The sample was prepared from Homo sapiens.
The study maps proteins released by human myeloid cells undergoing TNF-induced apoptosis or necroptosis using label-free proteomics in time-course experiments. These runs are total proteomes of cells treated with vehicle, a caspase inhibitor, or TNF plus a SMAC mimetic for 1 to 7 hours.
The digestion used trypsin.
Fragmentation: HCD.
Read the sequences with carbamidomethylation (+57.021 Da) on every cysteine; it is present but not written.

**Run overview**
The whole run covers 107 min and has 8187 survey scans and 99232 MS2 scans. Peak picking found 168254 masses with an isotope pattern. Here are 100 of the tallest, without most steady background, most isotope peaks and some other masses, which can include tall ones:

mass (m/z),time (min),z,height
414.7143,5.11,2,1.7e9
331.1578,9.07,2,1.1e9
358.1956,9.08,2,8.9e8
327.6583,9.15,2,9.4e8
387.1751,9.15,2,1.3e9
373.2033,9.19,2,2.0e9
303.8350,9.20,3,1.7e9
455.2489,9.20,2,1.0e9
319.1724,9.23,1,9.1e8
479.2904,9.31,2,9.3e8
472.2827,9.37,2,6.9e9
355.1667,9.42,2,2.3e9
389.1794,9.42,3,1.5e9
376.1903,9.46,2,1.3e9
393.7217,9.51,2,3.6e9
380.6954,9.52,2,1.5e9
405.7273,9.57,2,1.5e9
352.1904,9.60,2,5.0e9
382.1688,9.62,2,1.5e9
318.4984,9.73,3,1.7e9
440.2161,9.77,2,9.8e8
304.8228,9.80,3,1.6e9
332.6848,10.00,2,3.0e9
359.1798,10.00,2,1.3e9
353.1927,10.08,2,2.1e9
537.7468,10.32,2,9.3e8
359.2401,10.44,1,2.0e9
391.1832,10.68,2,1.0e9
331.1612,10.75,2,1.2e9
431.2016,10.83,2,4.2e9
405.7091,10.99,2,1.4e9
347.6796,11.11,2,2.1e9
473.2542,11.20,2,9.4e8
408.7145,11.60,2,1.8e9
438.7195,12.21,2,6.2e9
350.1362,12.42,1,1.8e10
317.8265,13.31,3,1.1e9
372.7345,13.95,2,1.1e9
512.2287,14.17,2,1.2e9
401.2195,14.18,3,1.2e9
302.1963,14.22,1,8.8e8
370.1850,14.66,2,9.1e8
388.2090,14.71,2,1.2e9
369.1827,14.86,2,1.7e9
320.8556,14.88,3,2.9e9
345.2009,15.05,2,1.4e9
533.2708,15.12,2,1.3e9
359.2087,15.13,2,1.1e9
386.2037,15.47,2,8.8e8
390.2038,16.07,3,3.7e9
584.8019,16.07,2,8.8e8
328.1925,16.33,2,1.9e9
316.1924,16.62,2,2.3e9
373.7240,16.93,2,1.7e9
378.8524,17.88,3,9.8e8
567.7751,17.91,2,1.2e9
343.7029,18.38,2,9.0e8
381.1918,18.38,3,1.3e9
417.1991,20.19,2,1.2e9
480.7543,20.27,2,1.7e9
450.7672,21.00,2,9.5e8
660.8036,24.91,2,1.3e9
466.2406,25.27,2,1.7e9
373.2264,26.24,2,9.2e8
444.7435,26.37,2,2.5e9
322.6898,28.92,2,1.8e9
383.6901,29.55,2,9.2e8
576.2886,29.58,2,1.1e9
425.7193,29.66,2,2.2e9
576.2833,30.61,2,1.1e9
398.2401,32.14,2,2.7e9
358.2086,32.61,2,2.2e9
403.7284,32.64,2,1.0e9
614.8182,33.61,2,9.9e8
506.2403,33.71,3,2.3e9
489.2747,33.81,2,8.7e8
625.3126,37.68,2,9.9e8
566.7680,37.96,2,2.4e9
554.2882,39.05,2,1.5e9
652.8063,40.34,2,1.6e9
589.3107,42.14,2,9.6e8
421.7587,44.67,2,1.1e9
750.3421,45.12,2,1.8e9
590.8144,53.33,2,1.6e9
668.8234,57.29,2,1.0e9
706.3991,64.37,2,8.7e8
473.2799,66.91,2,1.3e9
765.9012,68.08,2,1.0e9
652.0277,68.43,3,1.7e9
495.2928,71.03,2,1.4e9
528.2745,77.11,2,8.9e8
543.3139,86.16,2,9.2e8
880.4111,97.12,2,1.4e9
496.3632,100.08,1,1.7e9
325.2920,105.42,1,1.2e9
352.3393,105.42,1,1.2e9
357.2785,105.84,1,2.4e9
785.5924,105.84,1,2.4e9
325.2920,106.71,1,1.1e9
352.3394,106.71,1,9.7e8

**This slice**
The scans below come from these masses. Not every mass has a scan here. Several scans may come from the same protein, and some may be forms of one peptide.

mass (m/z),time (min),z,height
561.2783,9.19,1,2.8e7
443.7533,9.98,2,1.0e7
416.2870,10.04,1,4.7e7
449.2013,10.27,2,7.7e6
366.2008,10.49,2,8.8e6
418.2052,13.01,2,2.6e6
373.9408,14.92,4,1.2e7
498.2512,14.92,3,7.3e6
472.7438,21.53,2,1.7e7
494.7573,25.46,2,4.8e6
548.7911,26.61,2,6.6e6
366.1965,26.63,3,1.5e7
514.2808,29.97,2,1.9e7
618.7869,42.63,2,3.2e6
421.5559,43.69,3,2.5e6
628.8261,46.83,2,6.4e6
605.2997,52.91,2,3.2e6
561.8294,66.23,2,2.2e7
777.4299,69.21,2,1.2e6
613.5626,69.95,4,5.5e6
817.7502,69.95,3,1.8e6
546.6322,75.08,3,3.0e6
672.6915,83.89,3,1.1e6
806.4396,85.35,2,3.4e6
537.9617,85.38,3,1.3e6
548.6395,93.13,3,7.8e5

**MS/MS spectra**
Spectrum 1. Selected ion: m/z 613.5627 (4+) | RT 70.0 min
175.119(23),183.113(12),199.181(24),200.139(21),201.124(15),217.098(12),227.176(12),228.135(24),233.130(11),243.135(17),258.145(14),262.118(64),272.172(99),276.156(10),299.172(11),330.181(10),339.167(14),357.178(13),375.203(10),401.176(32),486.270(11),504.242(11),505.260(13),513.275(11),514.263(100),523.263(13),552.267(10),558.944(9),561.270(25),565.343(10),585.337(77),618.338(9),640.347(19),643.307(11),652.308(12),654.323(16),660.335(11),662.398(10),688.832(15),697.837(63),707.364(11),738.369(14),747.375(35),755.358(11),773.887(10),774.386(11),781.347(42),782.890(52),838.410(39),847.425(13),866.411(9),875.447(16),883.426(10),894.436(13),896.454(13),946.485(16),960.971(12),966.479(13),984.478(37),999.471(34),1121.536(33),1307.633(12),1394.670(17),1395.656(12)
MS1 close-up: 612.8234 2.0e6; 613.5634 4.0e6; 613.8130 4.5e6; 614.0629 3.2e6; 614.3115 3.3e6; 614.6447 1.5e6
Identified fragments:
276.16  y2
640.35  y5
883.43  y7
984.48  y8
1121.54  y9
561.27  y9^2
1307.63  y11
654.32  y11^2
1394.67  y12
697.84  y12^2
747.38  y13^2
782.89  y14^2
896.45  y16^2
960.97  y17^2
660.34  b6
258.15  y2-H2O
866.41  y7-NH3
552.27  y9-H2O^2
688.83  y12-H2O^2
738.37  y13-H2O^2
773.89  y14-H2O^2
774.39  y14-NH3^2
838.41  y15-NH3^2
401.18  b4-NH3
514.26  b5-NH3
643.31  b6-NH3
200.14  int. NI-CO
228.14  int. NI
243.14  int. IE
262.12  int. FN
299.17  int. VQA
339.17  int. NIE-H2O
357.18  int. NIE
375.20  int. FNI
504.24  int. FNIE
Peptide: GVFNIEVQAVSSVHTQDNHLEK, 99%
Further peaks fit a co-eluting peptide: HSQAVEELAEQLEQTK, 3+, precursor 613.97. Ions: y4 505.26, b5 523.26, b6 652.31, b7 781.35, y7 875.45, b8 894.44, y8 946.49

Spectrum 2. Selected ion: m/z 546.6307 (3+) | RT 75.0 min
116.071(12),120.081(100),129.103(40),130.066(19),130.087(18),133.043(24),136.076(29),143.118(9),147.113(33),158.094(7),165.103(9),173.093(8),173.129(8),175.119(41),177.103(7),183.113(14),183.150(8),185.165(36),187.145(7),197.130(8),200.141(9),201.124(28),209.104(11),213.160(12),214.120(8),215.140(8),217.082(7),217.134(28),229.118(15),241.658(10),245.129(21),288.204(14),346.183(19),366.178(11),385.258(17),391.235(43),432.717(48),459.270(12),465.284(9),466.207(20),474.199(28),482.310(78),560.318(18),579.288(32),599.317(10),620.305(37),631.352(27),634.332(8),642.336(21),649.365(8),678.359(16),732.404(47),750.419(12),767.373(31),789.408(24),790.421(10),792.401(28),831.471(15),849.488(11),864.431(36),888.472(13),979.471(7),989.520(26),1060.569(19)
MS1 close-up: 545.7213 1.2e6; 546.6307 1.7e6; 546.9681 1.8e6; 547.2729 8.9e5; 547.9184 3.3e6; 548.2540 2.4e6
Identified fragments:
175.12  y1
288.20  y2
385.26  y3
482.31  y4
241.66  y4^2
642.34  y5
789.41  y6
888.47  y7
989.52  y8
1060.57  y9
599.32  y10^2
213.16  b2
649.37  b6
750.42  b7
849.49  b8
732.40  b13^2
158.09  y1-NH3
465.28  y4-NH3
560.32  b5-H2O
631.35  b6-H2O
831.47  b8-H2O
185.17  a2
173.09  int. AT
173.13  int. TV-CO
183.11  int. TV-H2O
201.12  int. TV
209.10  int. HA
229.12  int. EV
366.18  int. EVH
120.08  imm(F)
133.04  imm(C(cam))
Peptide: VLEVHATVFCPPLR, 99%

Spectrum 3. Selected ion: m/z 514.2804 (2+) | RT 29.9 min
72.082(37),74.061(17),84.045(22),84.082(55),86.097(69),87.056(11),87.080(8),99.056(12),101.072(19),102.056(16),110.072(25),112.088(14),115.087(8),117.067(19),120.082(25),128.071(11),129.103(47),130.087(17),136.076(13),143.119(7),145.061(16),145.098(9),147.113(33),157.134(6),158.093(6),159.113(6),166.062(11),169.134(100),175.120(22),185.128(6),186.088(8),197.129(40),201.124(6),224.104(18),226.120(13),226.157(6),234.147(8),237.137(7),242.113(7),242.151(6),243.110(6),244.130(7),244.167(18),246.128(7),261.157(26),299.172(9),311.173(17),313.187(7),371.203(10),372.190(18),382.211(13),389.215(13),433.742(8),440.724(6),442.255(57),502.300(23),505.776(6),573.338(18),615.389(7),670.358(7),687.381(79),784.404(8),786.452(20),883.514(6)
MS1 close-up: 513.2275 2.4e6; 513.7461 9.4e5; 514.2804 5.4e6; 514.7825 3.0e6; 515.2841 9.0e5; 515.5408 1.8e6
Identified fragments:
147.11  y1
261.16  y2
389.22  y3
502.30  y4
573.34  y5
687.38  y6
786.45  y7
442.26  y8^2
145.06  b2
242.11  b3
129.10  y1-H2O
130.09  y1-NH3
244.13  y2-NH3
371.20  y3-H2O
372.19  y3-NH3
670.36  y6-NH3
433.74  y8-NH3^2
224.10  b3-H2O
117.07  a2
157.13  int. AL-CO
158.09  int. NA-CO
169.13  int. PV-CO
185.13  int. AL
186.09  int. NA
197.13  int. PV
242.15  int. LQ
243.11  int. QN
299.17  int. NAL
311.17  int. PVN
313.19  int. ALQ
382.21  int. PVNA
72.08  imm(V)
84.05  imm(Q-NH3)
84.08  imm(K-NH3)
86.10  imm(L/I)
87.06  imm(N)
101.07  imm(Q)
Peptide: GSPVNALQNK, 99%

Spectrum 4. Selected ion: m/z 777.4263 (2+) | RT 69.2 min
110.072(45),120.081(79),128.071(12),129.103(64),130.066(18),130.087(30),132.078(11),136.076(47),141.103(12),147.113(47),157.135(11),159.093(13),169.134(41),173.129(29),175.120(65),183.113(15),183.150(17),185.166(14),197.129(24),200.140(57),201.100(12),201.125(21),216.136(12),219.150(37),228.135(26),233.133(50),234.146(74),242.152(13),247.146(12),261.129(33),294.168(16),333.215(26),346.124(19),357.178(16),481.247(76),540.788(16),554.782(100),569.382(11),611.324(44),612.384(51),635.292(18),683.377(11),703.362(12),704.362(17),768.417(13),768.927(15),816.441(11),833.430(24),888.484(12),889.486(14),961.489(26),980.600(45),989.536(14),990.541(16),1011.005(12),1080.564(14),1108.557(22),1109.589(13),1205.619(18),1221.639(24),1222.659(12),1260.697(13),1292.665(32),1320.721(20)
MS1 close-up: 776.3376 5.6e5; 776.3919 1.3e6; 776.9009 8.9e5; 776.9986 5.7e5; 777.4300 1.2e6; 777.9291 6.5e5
Identified fragments:
147.11  y1
234.15  y2
333.22  y3
1260.70  y11
294.17  b2
635.29  b5
833.43  b7
961.49  b8
481.25  b8^2
1108.56  b9
554.78  b9^2
1221.64  b10
611.32  b10^2
1320.72  b11
129.10  y1-H2O
130.09  y1-NH3
216.14  y2-H2O
1080.56  a9
768.42  precursor-H2O^2
200.14  int. VQ-CO
228.14  int. VQ
110.07  imm(H)
120.08  imm(F)
Peptide: HRPEDVVQFLVSK, 99%

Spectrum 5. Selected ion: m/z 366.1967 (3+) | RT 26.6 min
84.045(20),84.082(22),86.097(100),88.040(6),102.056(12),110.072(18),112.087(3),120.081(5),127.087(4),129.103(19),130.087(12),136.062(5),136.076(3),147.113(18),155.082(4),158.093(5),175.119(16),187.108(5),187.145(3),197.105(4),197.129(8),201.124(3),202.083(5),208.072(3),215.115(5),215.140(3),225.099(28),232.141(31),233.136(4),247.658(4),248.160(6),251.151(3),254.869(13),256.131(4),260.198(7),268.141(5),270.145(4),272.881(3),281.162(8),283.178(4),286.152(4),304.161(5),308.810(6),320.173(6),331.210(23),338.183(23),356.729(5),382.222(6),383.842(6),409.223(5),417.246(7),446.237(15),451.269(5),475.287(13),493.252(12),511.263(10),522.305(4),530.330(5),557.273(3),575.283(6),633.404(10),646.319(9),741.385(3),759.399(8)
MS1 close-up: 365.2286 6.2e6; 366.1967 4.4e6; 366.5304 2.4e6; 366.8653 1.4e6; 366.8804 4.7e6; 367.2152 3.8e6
Identified fragments:
175.12  y1
232.14  y2
331.21  y3
446.24  y4
575.28  y5
646.32  y6
759.40  y7
201.12  b2
338.18  b3
451.27  b4
522.31  b5
158.09  y1-NH3
215.12  y2-NH3
557.27  y5-H2O
741.39  y7-H2O
320.17  b3-H2O
197.11  int. SH-CO
225.10  int. SH
251.15  int. HI
409.22  int. SHIA
84.05  imm(E-H2O)
86.10  imm(L/I)
88.04  imm(D)
102.06  imm(E)
110.07  imm(H)
112.09  imm(R-NH3)
Peptide: LSHIAEDVGR, 99%

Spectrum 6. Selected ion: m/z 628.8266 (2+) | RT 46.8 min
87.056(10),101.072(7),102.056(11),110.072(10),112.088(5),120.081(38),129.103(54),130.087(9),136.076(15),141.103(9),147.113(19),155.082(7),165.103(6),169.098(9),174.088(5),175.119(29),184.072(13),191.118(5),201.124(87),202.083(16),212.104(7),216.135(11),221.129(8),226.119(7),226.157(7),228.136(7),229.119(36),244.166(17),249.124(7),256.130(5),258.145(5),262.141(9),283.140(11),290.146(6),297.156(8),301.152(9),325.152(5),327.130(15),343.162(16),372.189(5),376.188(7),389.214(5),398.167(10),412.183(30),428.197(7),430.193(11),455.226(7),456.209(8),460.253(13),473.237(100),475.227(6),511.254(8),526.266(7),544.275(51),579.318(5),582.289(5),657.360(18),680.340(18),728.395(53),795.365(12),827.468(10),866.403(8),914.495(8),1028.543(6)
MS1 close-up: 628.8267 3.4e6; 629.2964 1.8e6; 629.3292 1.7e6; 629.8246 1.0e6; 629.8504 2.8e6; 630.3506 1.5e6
Identified fragments:
147.11  y1
262.14  y2
376.19  y3
473.24  y4
544.28  y5
657.36  y6
728.40  y7
827.47  y8
914.50  y9
1028.54  y10
229.12  b2
343.16  b3
430.19  b4
129.10  y1-H2O
130.09  y1-NH3
455.23  y4-H2O
456.21  y4-NH3
526.27  y5-H2O
325.15  b3-H2O
412.18  b4-H2O
511.25  b5-H2O
582.29  b6-H2O
201.12  a2
141.10  int. AP-CO
169.10  int. AP
174.09  int. NS-CO
184.07  int. NS-H2O
202.08  int. NS
212.10  int. PN
228.14  int. IN
258.15  int. SVA
283.14  int. APN
301.15  int. NSV
327.13  int. PND
372.19  int. NSVA
398.17  int. APND
87.06  imm(N)
Peptide: DINSVAIAPNDK, 99%
Further peaks fit a co-eluting peptide: SKPGAAMVEM(+15.99)ADGYAVDR, 3+, precursor 628.63. Ions: y1 175.12, b2 216.14, y2 290.15, y3 389.21, y4 460.25, y6 680.34, y7 795.37, y8 866.40

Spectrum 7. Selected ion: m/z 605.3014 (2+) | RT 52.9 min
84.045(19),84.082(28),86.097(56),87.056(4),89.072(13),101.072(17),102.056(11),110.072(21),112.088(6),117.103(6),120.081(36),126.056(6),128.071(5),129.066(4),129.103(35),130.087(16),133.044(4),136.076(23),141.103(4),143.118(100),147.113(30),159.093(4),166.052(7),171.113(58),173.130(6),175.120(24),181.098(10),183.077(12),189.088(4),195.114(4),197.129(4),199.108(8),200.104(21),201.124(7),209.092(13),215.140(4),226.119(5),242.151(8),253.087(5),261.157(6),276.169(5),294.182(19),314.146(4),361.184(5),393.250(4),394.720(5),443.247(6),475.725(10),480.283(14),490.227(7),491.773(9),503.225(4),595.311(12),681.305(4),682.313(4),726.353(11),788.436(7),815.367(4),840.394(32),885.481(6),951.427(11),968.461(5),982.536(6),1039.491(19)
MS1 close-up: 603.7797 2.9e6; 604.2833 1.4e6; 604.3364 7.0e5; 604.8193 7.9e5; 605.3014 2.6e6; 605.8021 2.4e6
Identified fragments:
147.11  y1
294.18  y2
393.25  y3
480.28  y4
595.31  y5
726.35  y6
840.39  y7
968.46  y8
1039.49  y9
171.11  b2
242.15  b3
129.10  y1-H2O
130.09  y1-NH3
276.17  y2-H2O
951.43  y8-NH3
475.73  y8-H2O^2
143.12  a2
200.10  int. AQ
314.15  int. AQN
84.05  imm(Q-NH3)
84.08  imm(K-NH3)
87.06  imm(N)
101.07  imm(Q)
120.08  imm(F)
Peptide: AVAQNMDSVFK, 99%

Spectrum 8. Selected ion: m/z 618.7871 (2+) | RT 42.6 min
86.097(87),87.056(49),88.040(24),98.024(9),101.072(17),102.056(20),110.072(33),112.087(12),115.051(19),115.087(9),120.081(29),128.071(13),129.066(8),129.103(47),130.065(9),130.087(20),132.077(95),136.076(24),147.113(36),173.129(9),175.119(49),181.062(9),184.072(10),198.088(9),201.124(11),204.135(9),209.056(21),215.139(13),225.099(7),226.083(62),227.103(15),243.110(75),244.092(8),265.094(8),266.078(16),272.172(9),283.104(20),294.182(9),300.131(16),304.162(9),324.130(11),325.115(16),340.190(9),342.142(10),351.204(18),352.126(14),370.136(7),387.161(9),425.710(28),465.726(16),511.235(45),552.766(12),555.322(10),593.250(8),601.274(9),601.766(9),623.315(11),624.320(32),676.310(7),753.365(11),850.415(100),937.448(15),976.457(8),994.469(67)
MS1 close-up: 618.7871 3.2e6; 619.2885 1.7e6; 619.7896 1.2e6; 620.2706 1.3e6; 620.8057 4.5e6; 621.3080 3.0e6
Identified fragments:
147.11  y1
294.18  y2
351.20  y3
511.24  y4
624.32  y5
753.37  y6
850.42  y7
425.71  y7^2
937.45  y8
994.47  y9
243.11  b2
300.13  b3
387.16  b4
129.10  y1-H2O
130.09  y1-NH3
976.46  y9-H2O
552.77  y10-H2O^2
225.10  b2-H2O
226.08  b2-NH3
283.10  b3-NH3
370.14  b4-NH3
87.06  a1
227.10  int. PE
340.19  int. PEI
86.10  imm(L/I)
101.07  imm(Q)
102.06  imm(E)
120.08  imm(F)
Peptide: NQGSPEICGFK, 99%

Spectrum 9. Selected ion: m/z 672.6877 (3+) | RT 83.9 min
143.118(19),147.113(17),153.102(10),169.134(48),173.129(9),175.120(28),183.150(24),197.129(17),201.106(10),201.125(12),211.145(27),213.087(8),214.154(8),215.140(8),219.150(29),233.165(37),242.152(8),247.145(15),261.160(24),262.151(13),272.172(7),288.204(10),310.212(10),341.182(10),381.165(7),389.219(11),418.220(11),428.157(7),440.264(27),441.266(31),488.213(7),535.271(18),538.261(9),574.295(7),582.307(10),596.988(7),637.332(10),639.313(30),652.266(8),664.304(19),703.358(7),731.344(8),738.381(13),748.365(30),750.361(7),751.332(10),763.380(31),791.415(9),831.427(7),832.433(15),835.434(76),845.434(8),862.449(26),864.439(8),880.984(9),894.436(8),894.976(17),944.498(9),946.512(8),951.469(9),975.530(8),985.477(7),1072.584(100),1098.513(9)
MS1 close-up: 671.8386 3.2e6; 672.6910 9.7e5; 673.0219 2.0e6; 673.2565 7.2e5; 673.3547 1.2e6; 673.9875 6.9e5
Identified fragments:
175.12  y1
288.20  y2
535.27  y4
664.30  y5
763.38  y6
862.45  y7
975.53  y8
1072.58  y9
261.16  b2
389.22  b3
748.37  b7
944.50  b9
731.34  b7-NH3
233.17  a2
310.21  int. VPL
Peptide: FIQSSGQPVPLVVESCIR, 90%

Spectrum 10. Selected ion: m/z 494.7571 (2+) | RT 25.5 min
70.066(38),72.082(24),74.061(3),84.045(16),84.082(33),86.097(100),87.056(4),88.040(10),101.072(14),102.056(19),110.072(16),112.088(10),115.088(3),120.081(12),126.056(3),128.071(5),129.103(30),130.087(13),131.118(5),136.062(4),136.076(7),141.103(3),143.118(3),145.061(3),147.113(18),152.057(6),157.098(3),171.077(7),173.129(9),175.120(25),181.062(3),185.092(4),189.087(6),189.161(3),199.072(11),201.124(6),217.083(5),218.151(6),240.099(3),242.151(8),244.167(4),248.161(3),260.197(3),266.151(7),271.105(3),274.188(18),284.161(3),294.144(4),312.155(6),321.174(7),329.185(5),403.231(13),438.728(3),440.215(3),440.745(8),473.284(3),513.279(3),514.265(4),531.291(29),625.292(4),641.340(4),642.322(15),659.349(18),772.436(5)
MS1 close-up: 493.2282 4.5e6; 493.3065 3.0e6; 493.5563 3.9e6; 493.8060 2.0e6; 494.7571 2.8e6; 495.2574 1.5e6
Identified fragments:
175.12  y1
274.19  y2
403.23  y3
531.29  y4
266.15  y4^2
659.35  y5
772.44  y6
217.08  b2
513.28  y4-H2O
514.27  y4-NH3
641.34  y5-H2O
642.32  y5-NH3
321.17  y5-H2O^2
199.07  b2-H2O
312.16  b3-H2O
440.22  b4-H2O
102.06  a1
189.09  a2
173.13  int. SL-CO
201.12  int. SL
242.15  int. LQ
329.19  int. SLQ
72.08  imm(V)
84.05  imm(E-H2O)
86.10  imm(L/I)
101.07  imm(Q)
112.09  imm(R-NH3)
Peptide: ESLQQEVR, 99%

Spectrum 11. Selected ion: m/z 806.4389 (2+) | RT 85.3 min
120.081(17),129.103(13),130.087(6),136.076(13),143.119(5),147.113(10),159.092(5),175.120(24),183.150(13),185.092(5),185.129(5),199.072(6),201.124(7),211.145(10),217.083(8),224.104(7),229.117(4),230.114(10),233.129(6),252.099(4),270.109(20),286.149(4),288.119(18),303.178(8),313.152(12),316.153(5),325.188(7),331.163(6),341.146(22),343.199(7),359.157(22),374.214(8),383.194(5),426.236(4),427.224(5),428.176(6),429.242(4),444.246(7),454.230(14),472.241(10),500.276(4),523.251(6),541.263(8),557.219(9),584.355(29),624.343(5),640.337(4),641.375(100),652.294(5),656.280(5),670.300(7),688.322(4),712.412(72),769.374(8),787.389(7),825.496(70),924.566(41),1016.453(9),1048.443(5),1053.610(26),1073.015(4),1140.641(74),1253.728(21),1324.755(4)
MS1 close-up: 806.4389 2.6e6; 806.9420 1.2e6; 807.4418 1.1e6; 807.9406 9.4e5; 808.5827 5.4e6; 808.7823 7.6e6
Identified fragments:
175.12  y1
303.18  y2
374.21  y3
584.36  y5
641.38  y6
712.41  y7
825.50  y8
924.57  y9
1053.61  y10
1140.64  y11
1253.73  y12
1324.76  y13
217.08  b2
288.12  b3
359.16  b4
472.24  b5
688.32  b7
787.39  b8
286.15  y2-NH3
624.34  y6-NH3
199.07  b2-H2O
270.11  b3-H2O
341.15  b4-H2O
454.23  b5-H2O
541.26  b6-H2O
670.30  b7-H2O
769.37  b8-H2O
331.16  a4
444.25  a5
183.15  int. PL-CO
185.13  int. AL
201.12  int. LS
211.15  int. PL
230.11  int. SAA
316.15  int. SEV
343.20  int. SAAL
Peptide: ESAALSEVLAGPLAQR, 99%

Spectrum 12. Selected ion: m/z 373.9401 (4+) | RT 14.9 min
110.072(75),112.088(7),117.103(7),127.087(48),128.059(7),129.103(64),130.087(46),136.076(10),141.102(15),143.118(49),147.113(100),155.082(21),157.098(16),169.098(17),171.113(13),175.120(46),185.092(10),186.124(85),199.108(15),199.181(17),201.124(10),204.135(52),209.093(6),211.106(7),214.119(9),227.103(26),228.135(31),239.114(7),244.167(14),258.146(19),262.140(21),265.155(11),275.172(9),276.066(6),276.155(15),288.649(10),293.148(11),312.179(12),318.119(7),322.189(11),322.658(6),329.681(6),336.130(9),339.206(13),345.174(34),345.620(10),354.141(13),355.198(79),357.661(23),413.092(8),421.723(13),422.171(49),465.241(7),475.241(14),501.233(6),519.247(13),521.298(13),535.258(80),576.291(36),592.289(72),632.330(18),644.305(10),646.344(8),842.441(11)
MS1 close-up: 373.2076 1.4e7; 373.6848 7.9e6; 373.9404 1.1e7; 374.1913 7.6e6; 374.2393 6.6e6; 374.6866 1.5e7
Identified fragments:
147.11  y1
521.30  y5
329.68  y6^2
842.44  y8
421.72  y8^2
465.24  y9^2
129.10  y1-H2O
130.09  y1-NH3
211.11  b2-H2O
201.12  a2
110.07  imm(H)
Peptide: IDTHPSPSHSSTVK, 90%

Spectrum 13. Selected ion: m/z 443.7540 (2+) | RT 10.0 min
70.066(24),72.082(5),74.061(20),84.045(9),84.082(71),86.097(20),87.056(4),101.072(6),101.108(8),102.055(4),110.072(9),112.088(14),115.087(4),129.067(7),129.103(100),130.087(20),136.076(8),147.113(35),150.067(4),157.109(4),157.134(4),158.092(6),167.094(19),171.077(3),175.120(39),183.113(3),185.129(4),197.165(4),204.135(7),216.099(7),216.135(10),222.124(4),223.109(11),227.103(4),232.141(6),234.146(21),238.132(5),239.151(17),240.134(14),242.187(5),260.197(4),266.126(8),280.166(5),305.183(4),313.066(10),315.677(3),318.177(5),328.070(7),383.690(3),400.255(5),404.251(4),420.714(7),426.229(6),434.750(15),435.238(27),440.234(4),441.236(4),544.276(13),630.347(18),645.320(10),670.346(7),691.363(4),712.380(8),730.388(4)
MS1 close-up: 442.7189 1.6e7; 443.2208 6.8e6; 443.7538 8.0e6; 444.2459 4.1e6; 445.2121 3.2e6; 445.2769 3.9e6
Identified fragments:
147.11  y1
318.18  y3
544.28  y5
645.32  y6
242.19  b2
129.10  y1-H2O
130.09  y1-NH3
101.11  a1
434.75  precursor-H2O^2
435.24  precursor-NH3^2
441.24  int. LTPE
70.07  imm(P)
74.06  imm(T)
84.05  imm(E-H2O)
84.08  imm(K-NH3)
86.10  imm(L/I)
87.06  imm(N)
102.06  imm(E)
Peptide: KLTPEGNK, 75%; alternatively QKPESLGK, 10%
More than one peptide fits the precursor and some of the fragments.

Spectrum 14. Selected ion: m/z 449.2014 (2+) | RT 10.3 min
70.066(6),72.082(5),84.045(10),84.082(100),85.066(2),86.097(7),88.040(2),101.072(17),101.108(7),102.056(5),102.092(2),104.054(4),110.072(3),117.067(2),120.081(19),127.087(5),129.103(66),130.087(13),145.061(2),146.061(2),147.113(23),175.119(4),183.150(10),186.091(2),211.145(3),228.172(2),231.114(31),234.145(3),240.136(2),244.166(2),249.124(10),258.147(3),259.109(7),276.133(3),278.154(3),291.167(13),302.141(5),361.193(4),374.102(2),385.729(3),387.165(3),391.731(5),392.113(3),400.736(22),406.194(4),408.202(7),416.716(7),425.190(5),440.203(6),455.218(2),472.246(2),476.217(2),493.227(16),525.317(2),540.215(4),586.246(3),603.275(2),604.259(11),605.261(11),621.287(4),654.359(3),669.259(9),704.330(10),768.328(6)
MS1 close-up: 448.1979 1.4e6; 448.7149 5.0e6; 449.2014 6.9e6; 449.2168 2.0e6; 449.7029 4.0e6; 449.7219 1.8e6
Identified fragments:
147.11  y1
234.15  y2
291.17  y3
406.19  y4
493.23  y5
621.29  y6
129.10  y1-H2O
130.09  y1-NH3
603.28  y6-H2O
604.26  y6-NH3
302.14  y6-H2O^2
259.11  b2-H2O
387.17  b3-H2O
102.06  a1
249.12  a2
84.05  imm(E-H2O)
84.08  imm(K-NH3)
88.04  imm(D)
101.07  imm(Q)
101.11  imm(K)
120.08  imm(F)
Peptide: EFQSDGSK, 99%
Further peaks fit a co-eluting peptide: KVEDM(+15.99)MK, 2+, precursor 448.71. Ions: b2 228.17, y2 278.15, y3 425.19, y4 540.22, y5 669.26, y6 768.33

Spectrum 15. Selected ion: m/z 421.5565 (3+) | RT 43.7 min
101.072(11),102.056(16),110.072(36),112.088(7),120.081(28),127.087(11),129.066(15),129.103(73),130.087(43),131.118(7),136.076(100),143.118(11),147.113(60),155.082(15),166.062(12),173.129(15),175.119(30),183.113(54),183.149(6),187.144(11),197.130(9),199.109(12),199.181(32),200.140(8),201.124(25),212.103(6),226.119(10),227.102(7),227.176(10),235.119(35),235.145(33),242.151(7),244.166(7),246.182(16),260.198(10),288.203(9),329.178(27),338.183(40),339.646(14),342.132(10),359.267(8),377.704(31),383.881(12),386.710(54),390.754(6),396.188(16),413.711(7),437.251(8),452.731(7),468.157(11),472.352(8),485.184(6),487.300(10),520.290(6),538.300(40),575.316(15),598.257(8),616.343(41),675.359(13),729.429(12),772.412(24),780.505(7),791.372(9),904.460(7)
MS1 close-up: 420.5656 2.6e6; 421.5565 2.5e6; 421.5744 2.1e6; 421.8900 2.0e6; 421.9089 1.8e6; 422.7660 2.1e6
Identified fragments:
175.12  y1
338.18  y2
437.25  y3
538.30  y4
675.36  y5
772.41  y6
386.71  y6^2
413.71  b7^2
520.29  y4-H2O
329.18  y5-H2O^2
377.70  y6-H2O^2
102.06  a1
201.12  a2
110.07  imm(H)
112.09  imm(R-NH3)
136.08  imm(Y)
Peptide: EVYVPHTVYR, 99%
Further peaks fit a co-eluting peptide: IPEDQHALLVK, 3+, precursor 421.57. Ions: y1 147.11, y2 246.18, y3 359.27, y4 472.35, b7 791.37, b8 904.46

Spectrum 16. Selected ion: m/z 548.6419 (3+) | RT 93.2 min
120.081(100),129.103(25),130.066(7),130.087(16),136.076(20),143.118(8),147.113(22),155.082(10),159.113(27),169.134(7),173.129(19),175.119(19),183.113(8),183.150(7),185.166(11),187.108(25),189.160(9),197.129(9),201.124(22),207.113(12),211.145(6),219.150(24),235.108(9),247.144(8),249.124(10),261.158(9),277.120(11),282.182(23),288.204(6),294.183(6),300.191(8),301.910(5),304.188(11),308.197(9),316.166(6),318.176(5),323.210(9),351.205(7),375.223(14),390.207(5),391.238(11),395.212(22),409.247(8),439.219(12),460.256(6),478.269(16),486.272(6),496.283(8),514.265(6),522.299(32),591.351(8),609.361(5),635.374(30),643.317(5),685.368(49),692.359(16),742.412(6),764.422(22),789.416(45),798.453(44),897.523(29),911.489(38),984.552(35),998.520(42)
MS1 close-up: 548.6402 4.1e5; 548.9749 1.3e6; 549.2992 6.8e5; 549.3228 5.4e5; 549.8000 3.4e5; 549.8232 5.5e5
Identified fragments:
147.11  y1
439.22  y3
318.18  y5^2
692.36  y6
789.42  y7
395.21  y7^2
247.14  b2
742.41  b7
129.10  y1-H2O
130.09  y1-NH3
130.07  y2-NH3^2
219.15  a2
308.20  int. PPL
351.21  int. PGPV
409.25  int. PPLT
514.27  int. PGPVY
609.36  int. PPLTSL
120.08  imm(F)
136.08  imm(Y)
Peptide: VFPPLTSLPGPVYEK, 99%

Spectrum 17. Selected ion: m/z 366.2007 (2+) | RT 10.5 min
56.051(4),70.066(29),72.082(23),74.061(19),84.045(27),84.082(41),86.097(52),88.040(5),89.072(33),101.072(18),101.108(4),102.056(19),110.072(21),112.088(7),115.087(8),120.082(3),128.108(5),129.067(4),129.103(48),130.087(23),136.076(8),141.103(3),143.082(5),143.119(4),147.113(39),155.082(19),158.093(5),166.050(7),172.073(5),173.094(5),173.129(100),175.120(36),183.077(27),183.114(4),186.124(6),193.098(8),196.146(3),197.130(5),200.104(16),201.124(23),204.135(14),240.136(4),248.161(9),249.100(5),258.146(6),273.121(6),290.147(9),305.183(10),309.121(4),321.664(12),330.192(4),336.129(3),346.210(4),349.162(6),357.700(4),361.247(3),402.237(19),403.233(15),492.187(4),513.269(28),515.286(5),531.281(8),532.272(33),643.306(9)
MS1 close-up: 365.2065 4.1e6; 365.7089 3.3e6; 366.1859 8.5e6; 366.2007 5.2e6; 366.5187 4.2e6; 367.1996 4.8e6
Identified fragments:
147.11  y1
204.14  y2
305.18  y3
402.24  y4
531.28  y5
201.12  b2
129.10  y1-H2O
130.09  y1-NH3
186.12  y2-H2O
513.27  y5-H2O
183.11  b2-H2O
74.06  a1
173.13  a2
70.07  imm(P)
72.08  imm(V)
84.05  imm(E-H2O)
84.08  imm(K-NH3)
101.11  imm(K)
102.06  imm(E)
Peptide: TVEPTGK, 99%

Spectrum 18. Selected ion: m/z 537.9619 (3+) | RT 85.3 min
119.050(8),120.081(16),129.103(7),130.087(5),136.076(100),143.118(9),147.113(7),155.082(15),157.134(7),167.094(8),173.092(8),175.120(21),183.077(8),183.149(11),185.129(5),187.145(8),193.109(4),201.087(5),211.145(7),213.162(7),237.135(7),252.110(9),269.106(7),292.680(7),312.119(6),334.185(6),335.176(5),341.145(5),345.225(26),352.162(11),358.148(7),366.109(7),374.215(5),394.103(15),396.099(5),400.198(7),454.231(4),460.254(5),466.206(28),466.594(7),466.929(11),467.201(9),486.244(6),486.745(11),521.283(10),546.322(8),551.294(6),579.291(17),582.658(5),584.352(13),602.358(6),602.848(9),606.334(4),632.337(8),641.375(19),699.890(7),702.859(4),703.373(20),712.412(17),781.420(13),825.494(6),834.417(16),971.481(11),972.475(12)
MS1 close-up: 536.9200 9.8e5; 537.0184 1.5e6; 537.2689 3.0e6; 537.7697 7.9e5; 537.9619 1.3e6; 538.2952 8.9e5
The same neutral mass as scan 11, in a different charge state and at about the same time. Shared peaks include scan 11's y1, y3, y5, y6, y7 and y8.
Identified fragments:
175.12  y1
374.22  y3
584.35  y5
292.68  y5^2
641.38  y6
712.41  y7
825.49  y8
341.15  b4-H2O
454.23  b5-H2O
Peptide: ESAALSEVLAGPLAQR, 90%

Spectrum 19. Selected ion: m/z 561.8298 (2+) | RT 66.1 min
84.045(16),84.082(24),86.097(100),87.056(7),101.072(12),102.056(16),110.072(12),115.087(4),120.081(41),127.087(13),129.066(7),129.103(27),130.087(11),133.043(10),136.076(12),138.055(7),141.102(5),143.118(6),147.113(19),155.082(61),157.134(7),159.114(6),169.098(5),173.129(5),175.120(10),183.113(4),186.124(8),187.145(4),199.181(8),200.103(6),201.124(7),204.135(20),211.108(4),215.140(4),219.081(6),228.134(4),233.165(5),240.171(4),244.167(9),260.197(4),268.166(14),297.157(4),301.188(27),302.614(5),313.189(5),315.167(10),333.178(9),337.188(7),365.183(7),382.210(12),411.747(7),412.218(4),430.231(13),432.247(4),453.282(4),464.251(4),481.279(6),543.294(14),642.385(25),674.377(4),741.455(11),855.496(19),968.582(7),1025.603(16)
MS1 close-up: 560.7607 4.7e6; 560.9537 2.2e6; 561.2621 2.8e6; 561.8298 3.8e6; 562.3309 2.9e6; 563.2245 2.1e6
Identified fragments:
147.11  y1
244.17  y2
301.19  y3
430.23  y4
642.39  y6
741.46  y7
855.50  y8
968.58  y9
1025.60  y10
155.08  b2
268.17  b3
382.21  b4
481.28  b5
129.10  y1-H2O
130.09  y1-NH3
412.22  y4-H2O
365.18  b4-NH3
464.25  b5-NH3
127.09  a2
240.17  a3
453.28  a5
228.13  int. LN
313.19  int. NVV
84.05  imm(E-H2O)
84.08  imm(K-NH3)
86.10  imm(L/I)
87.06  imm(N)
102.06  imm(E)
Peptide: PGLNVVLEGPK, 99%

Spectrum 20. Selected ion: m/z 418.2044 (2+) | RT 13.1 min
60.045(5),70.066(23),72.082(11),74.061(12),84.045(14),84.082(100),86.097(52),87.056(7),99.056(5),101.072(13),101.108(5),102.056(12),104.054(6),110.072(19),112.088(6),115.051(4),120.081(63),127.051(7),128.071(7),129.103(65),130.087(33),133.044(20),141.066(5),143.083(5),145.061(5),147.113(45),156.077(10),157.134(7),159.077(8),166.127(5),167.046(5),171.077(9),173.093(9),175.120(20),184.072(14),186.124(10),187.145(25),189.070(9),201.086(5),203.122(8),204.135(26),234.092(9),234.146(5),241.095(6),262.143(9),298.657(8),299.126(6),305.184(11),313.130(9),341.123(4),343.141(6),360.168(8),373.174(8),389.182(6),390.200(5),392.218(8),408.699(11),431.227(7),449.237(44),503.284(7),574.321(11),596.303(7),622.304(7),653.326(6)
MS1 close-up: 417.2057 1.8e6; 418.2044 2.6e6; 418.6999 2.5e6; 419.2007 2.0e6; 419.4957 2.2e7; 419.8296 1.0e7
Identified fragments:
147.11  y1
262.14  y2
390.20  y3
503.28  y4
574.32  y5
129.10  y1-H2O
130.09  y1-NH3
373.17  y3-NH3
133.04  a1
234.09  a2
74.06  imm(T)
84.05  imm(Q-NH3)
84.08  imm(K-NH3)
86.10  imm(L/I)
101.07  imm(Q)
101.11  imm(K)
Peptide: CTALQDK, 99%

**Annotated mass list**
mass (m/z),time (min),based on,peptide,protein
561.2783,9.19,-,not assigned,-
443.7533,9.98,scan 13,KLTPEGNK (uncertain),"TBC1D2B, if the peptide is right"
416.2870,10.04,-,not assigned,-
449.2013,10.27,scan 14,EFQSDGSK,THOC2
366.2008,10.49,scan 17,TVEPTGK,RO60
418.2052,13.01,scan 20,CTALQDK,THOC2
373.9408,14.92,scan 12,IDTHPSPSHSSTVK,THOC2
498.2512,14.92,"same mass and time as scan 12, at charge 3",IDTHPSPSHSSTVK,THOC2
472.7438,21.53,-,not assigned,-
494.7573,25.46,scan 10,ESLQQEVR,TBC1D2B
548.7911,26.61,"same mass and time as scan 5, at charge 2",LSHIAEDVGR,ARHGAP4
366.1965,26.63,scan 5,LSHIAEDVGR,ARHGAP4
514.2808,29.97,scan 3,GSPVNALQNK,THOC2
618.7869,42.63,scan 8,NQGSPEICGFK,DOCK8
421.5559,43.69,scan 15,EVYVPHTVYR,DOCK8
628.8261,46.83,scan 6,DINSVAIAPNDK,TBL3
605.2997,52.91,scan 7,AVAQNMDSVFK,ARHGAP4
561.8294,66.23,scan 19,PGLNVVLEGPK,EBNA1BP2
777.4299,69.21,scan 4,HRPEDVVQFLVSK,HS1BP3
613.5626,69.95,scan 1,GVFNIEVQAVSSVHTQDNHLEK,DOCK8
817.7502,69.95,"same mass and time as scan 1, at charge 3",GVFNIEVQAVSSVHTQDNHLEK,DOCK8
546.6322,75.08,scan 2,VLEVHATVFCPPLR,ARHGAP4
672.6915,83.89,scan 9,FIQSSGQPVPLVVESCIR,ARHGAP4
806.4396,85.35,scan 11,ESAALSEVLAGPLAQR,ARHGAP4
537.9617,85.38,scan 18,ESAALSEVLAGPLAQR,ARHGAP4
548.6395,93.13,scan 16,VFPPLTSLPGPVYEK,ARHGAP4

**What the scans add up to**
- Scans 1, 8 and 15: 3 peptides of Dedicator of cytokinesis protein 8 (DOCK8, Q8NF50). These scans cover residues 136-146, 551-560 and 720-741 of its 2099 residues.
- Scans 2, 5, 7, 9, 11, 16 and 18: 6 peptides of Rho GTPase-activating protein 4 (ARHGAP4, P98171). These scans cover residues 116-141, 321-334, 512-529, 694-708 and 870-880 of its 946 residues.
- Scans 3, 12, 14 and 20: 4 peptides of THO complex subunit 2 (THOC2, Q8NI27). These scans cover residues 406-415, 462-469, 931-937 and 1412-1425 of its 1593 residues.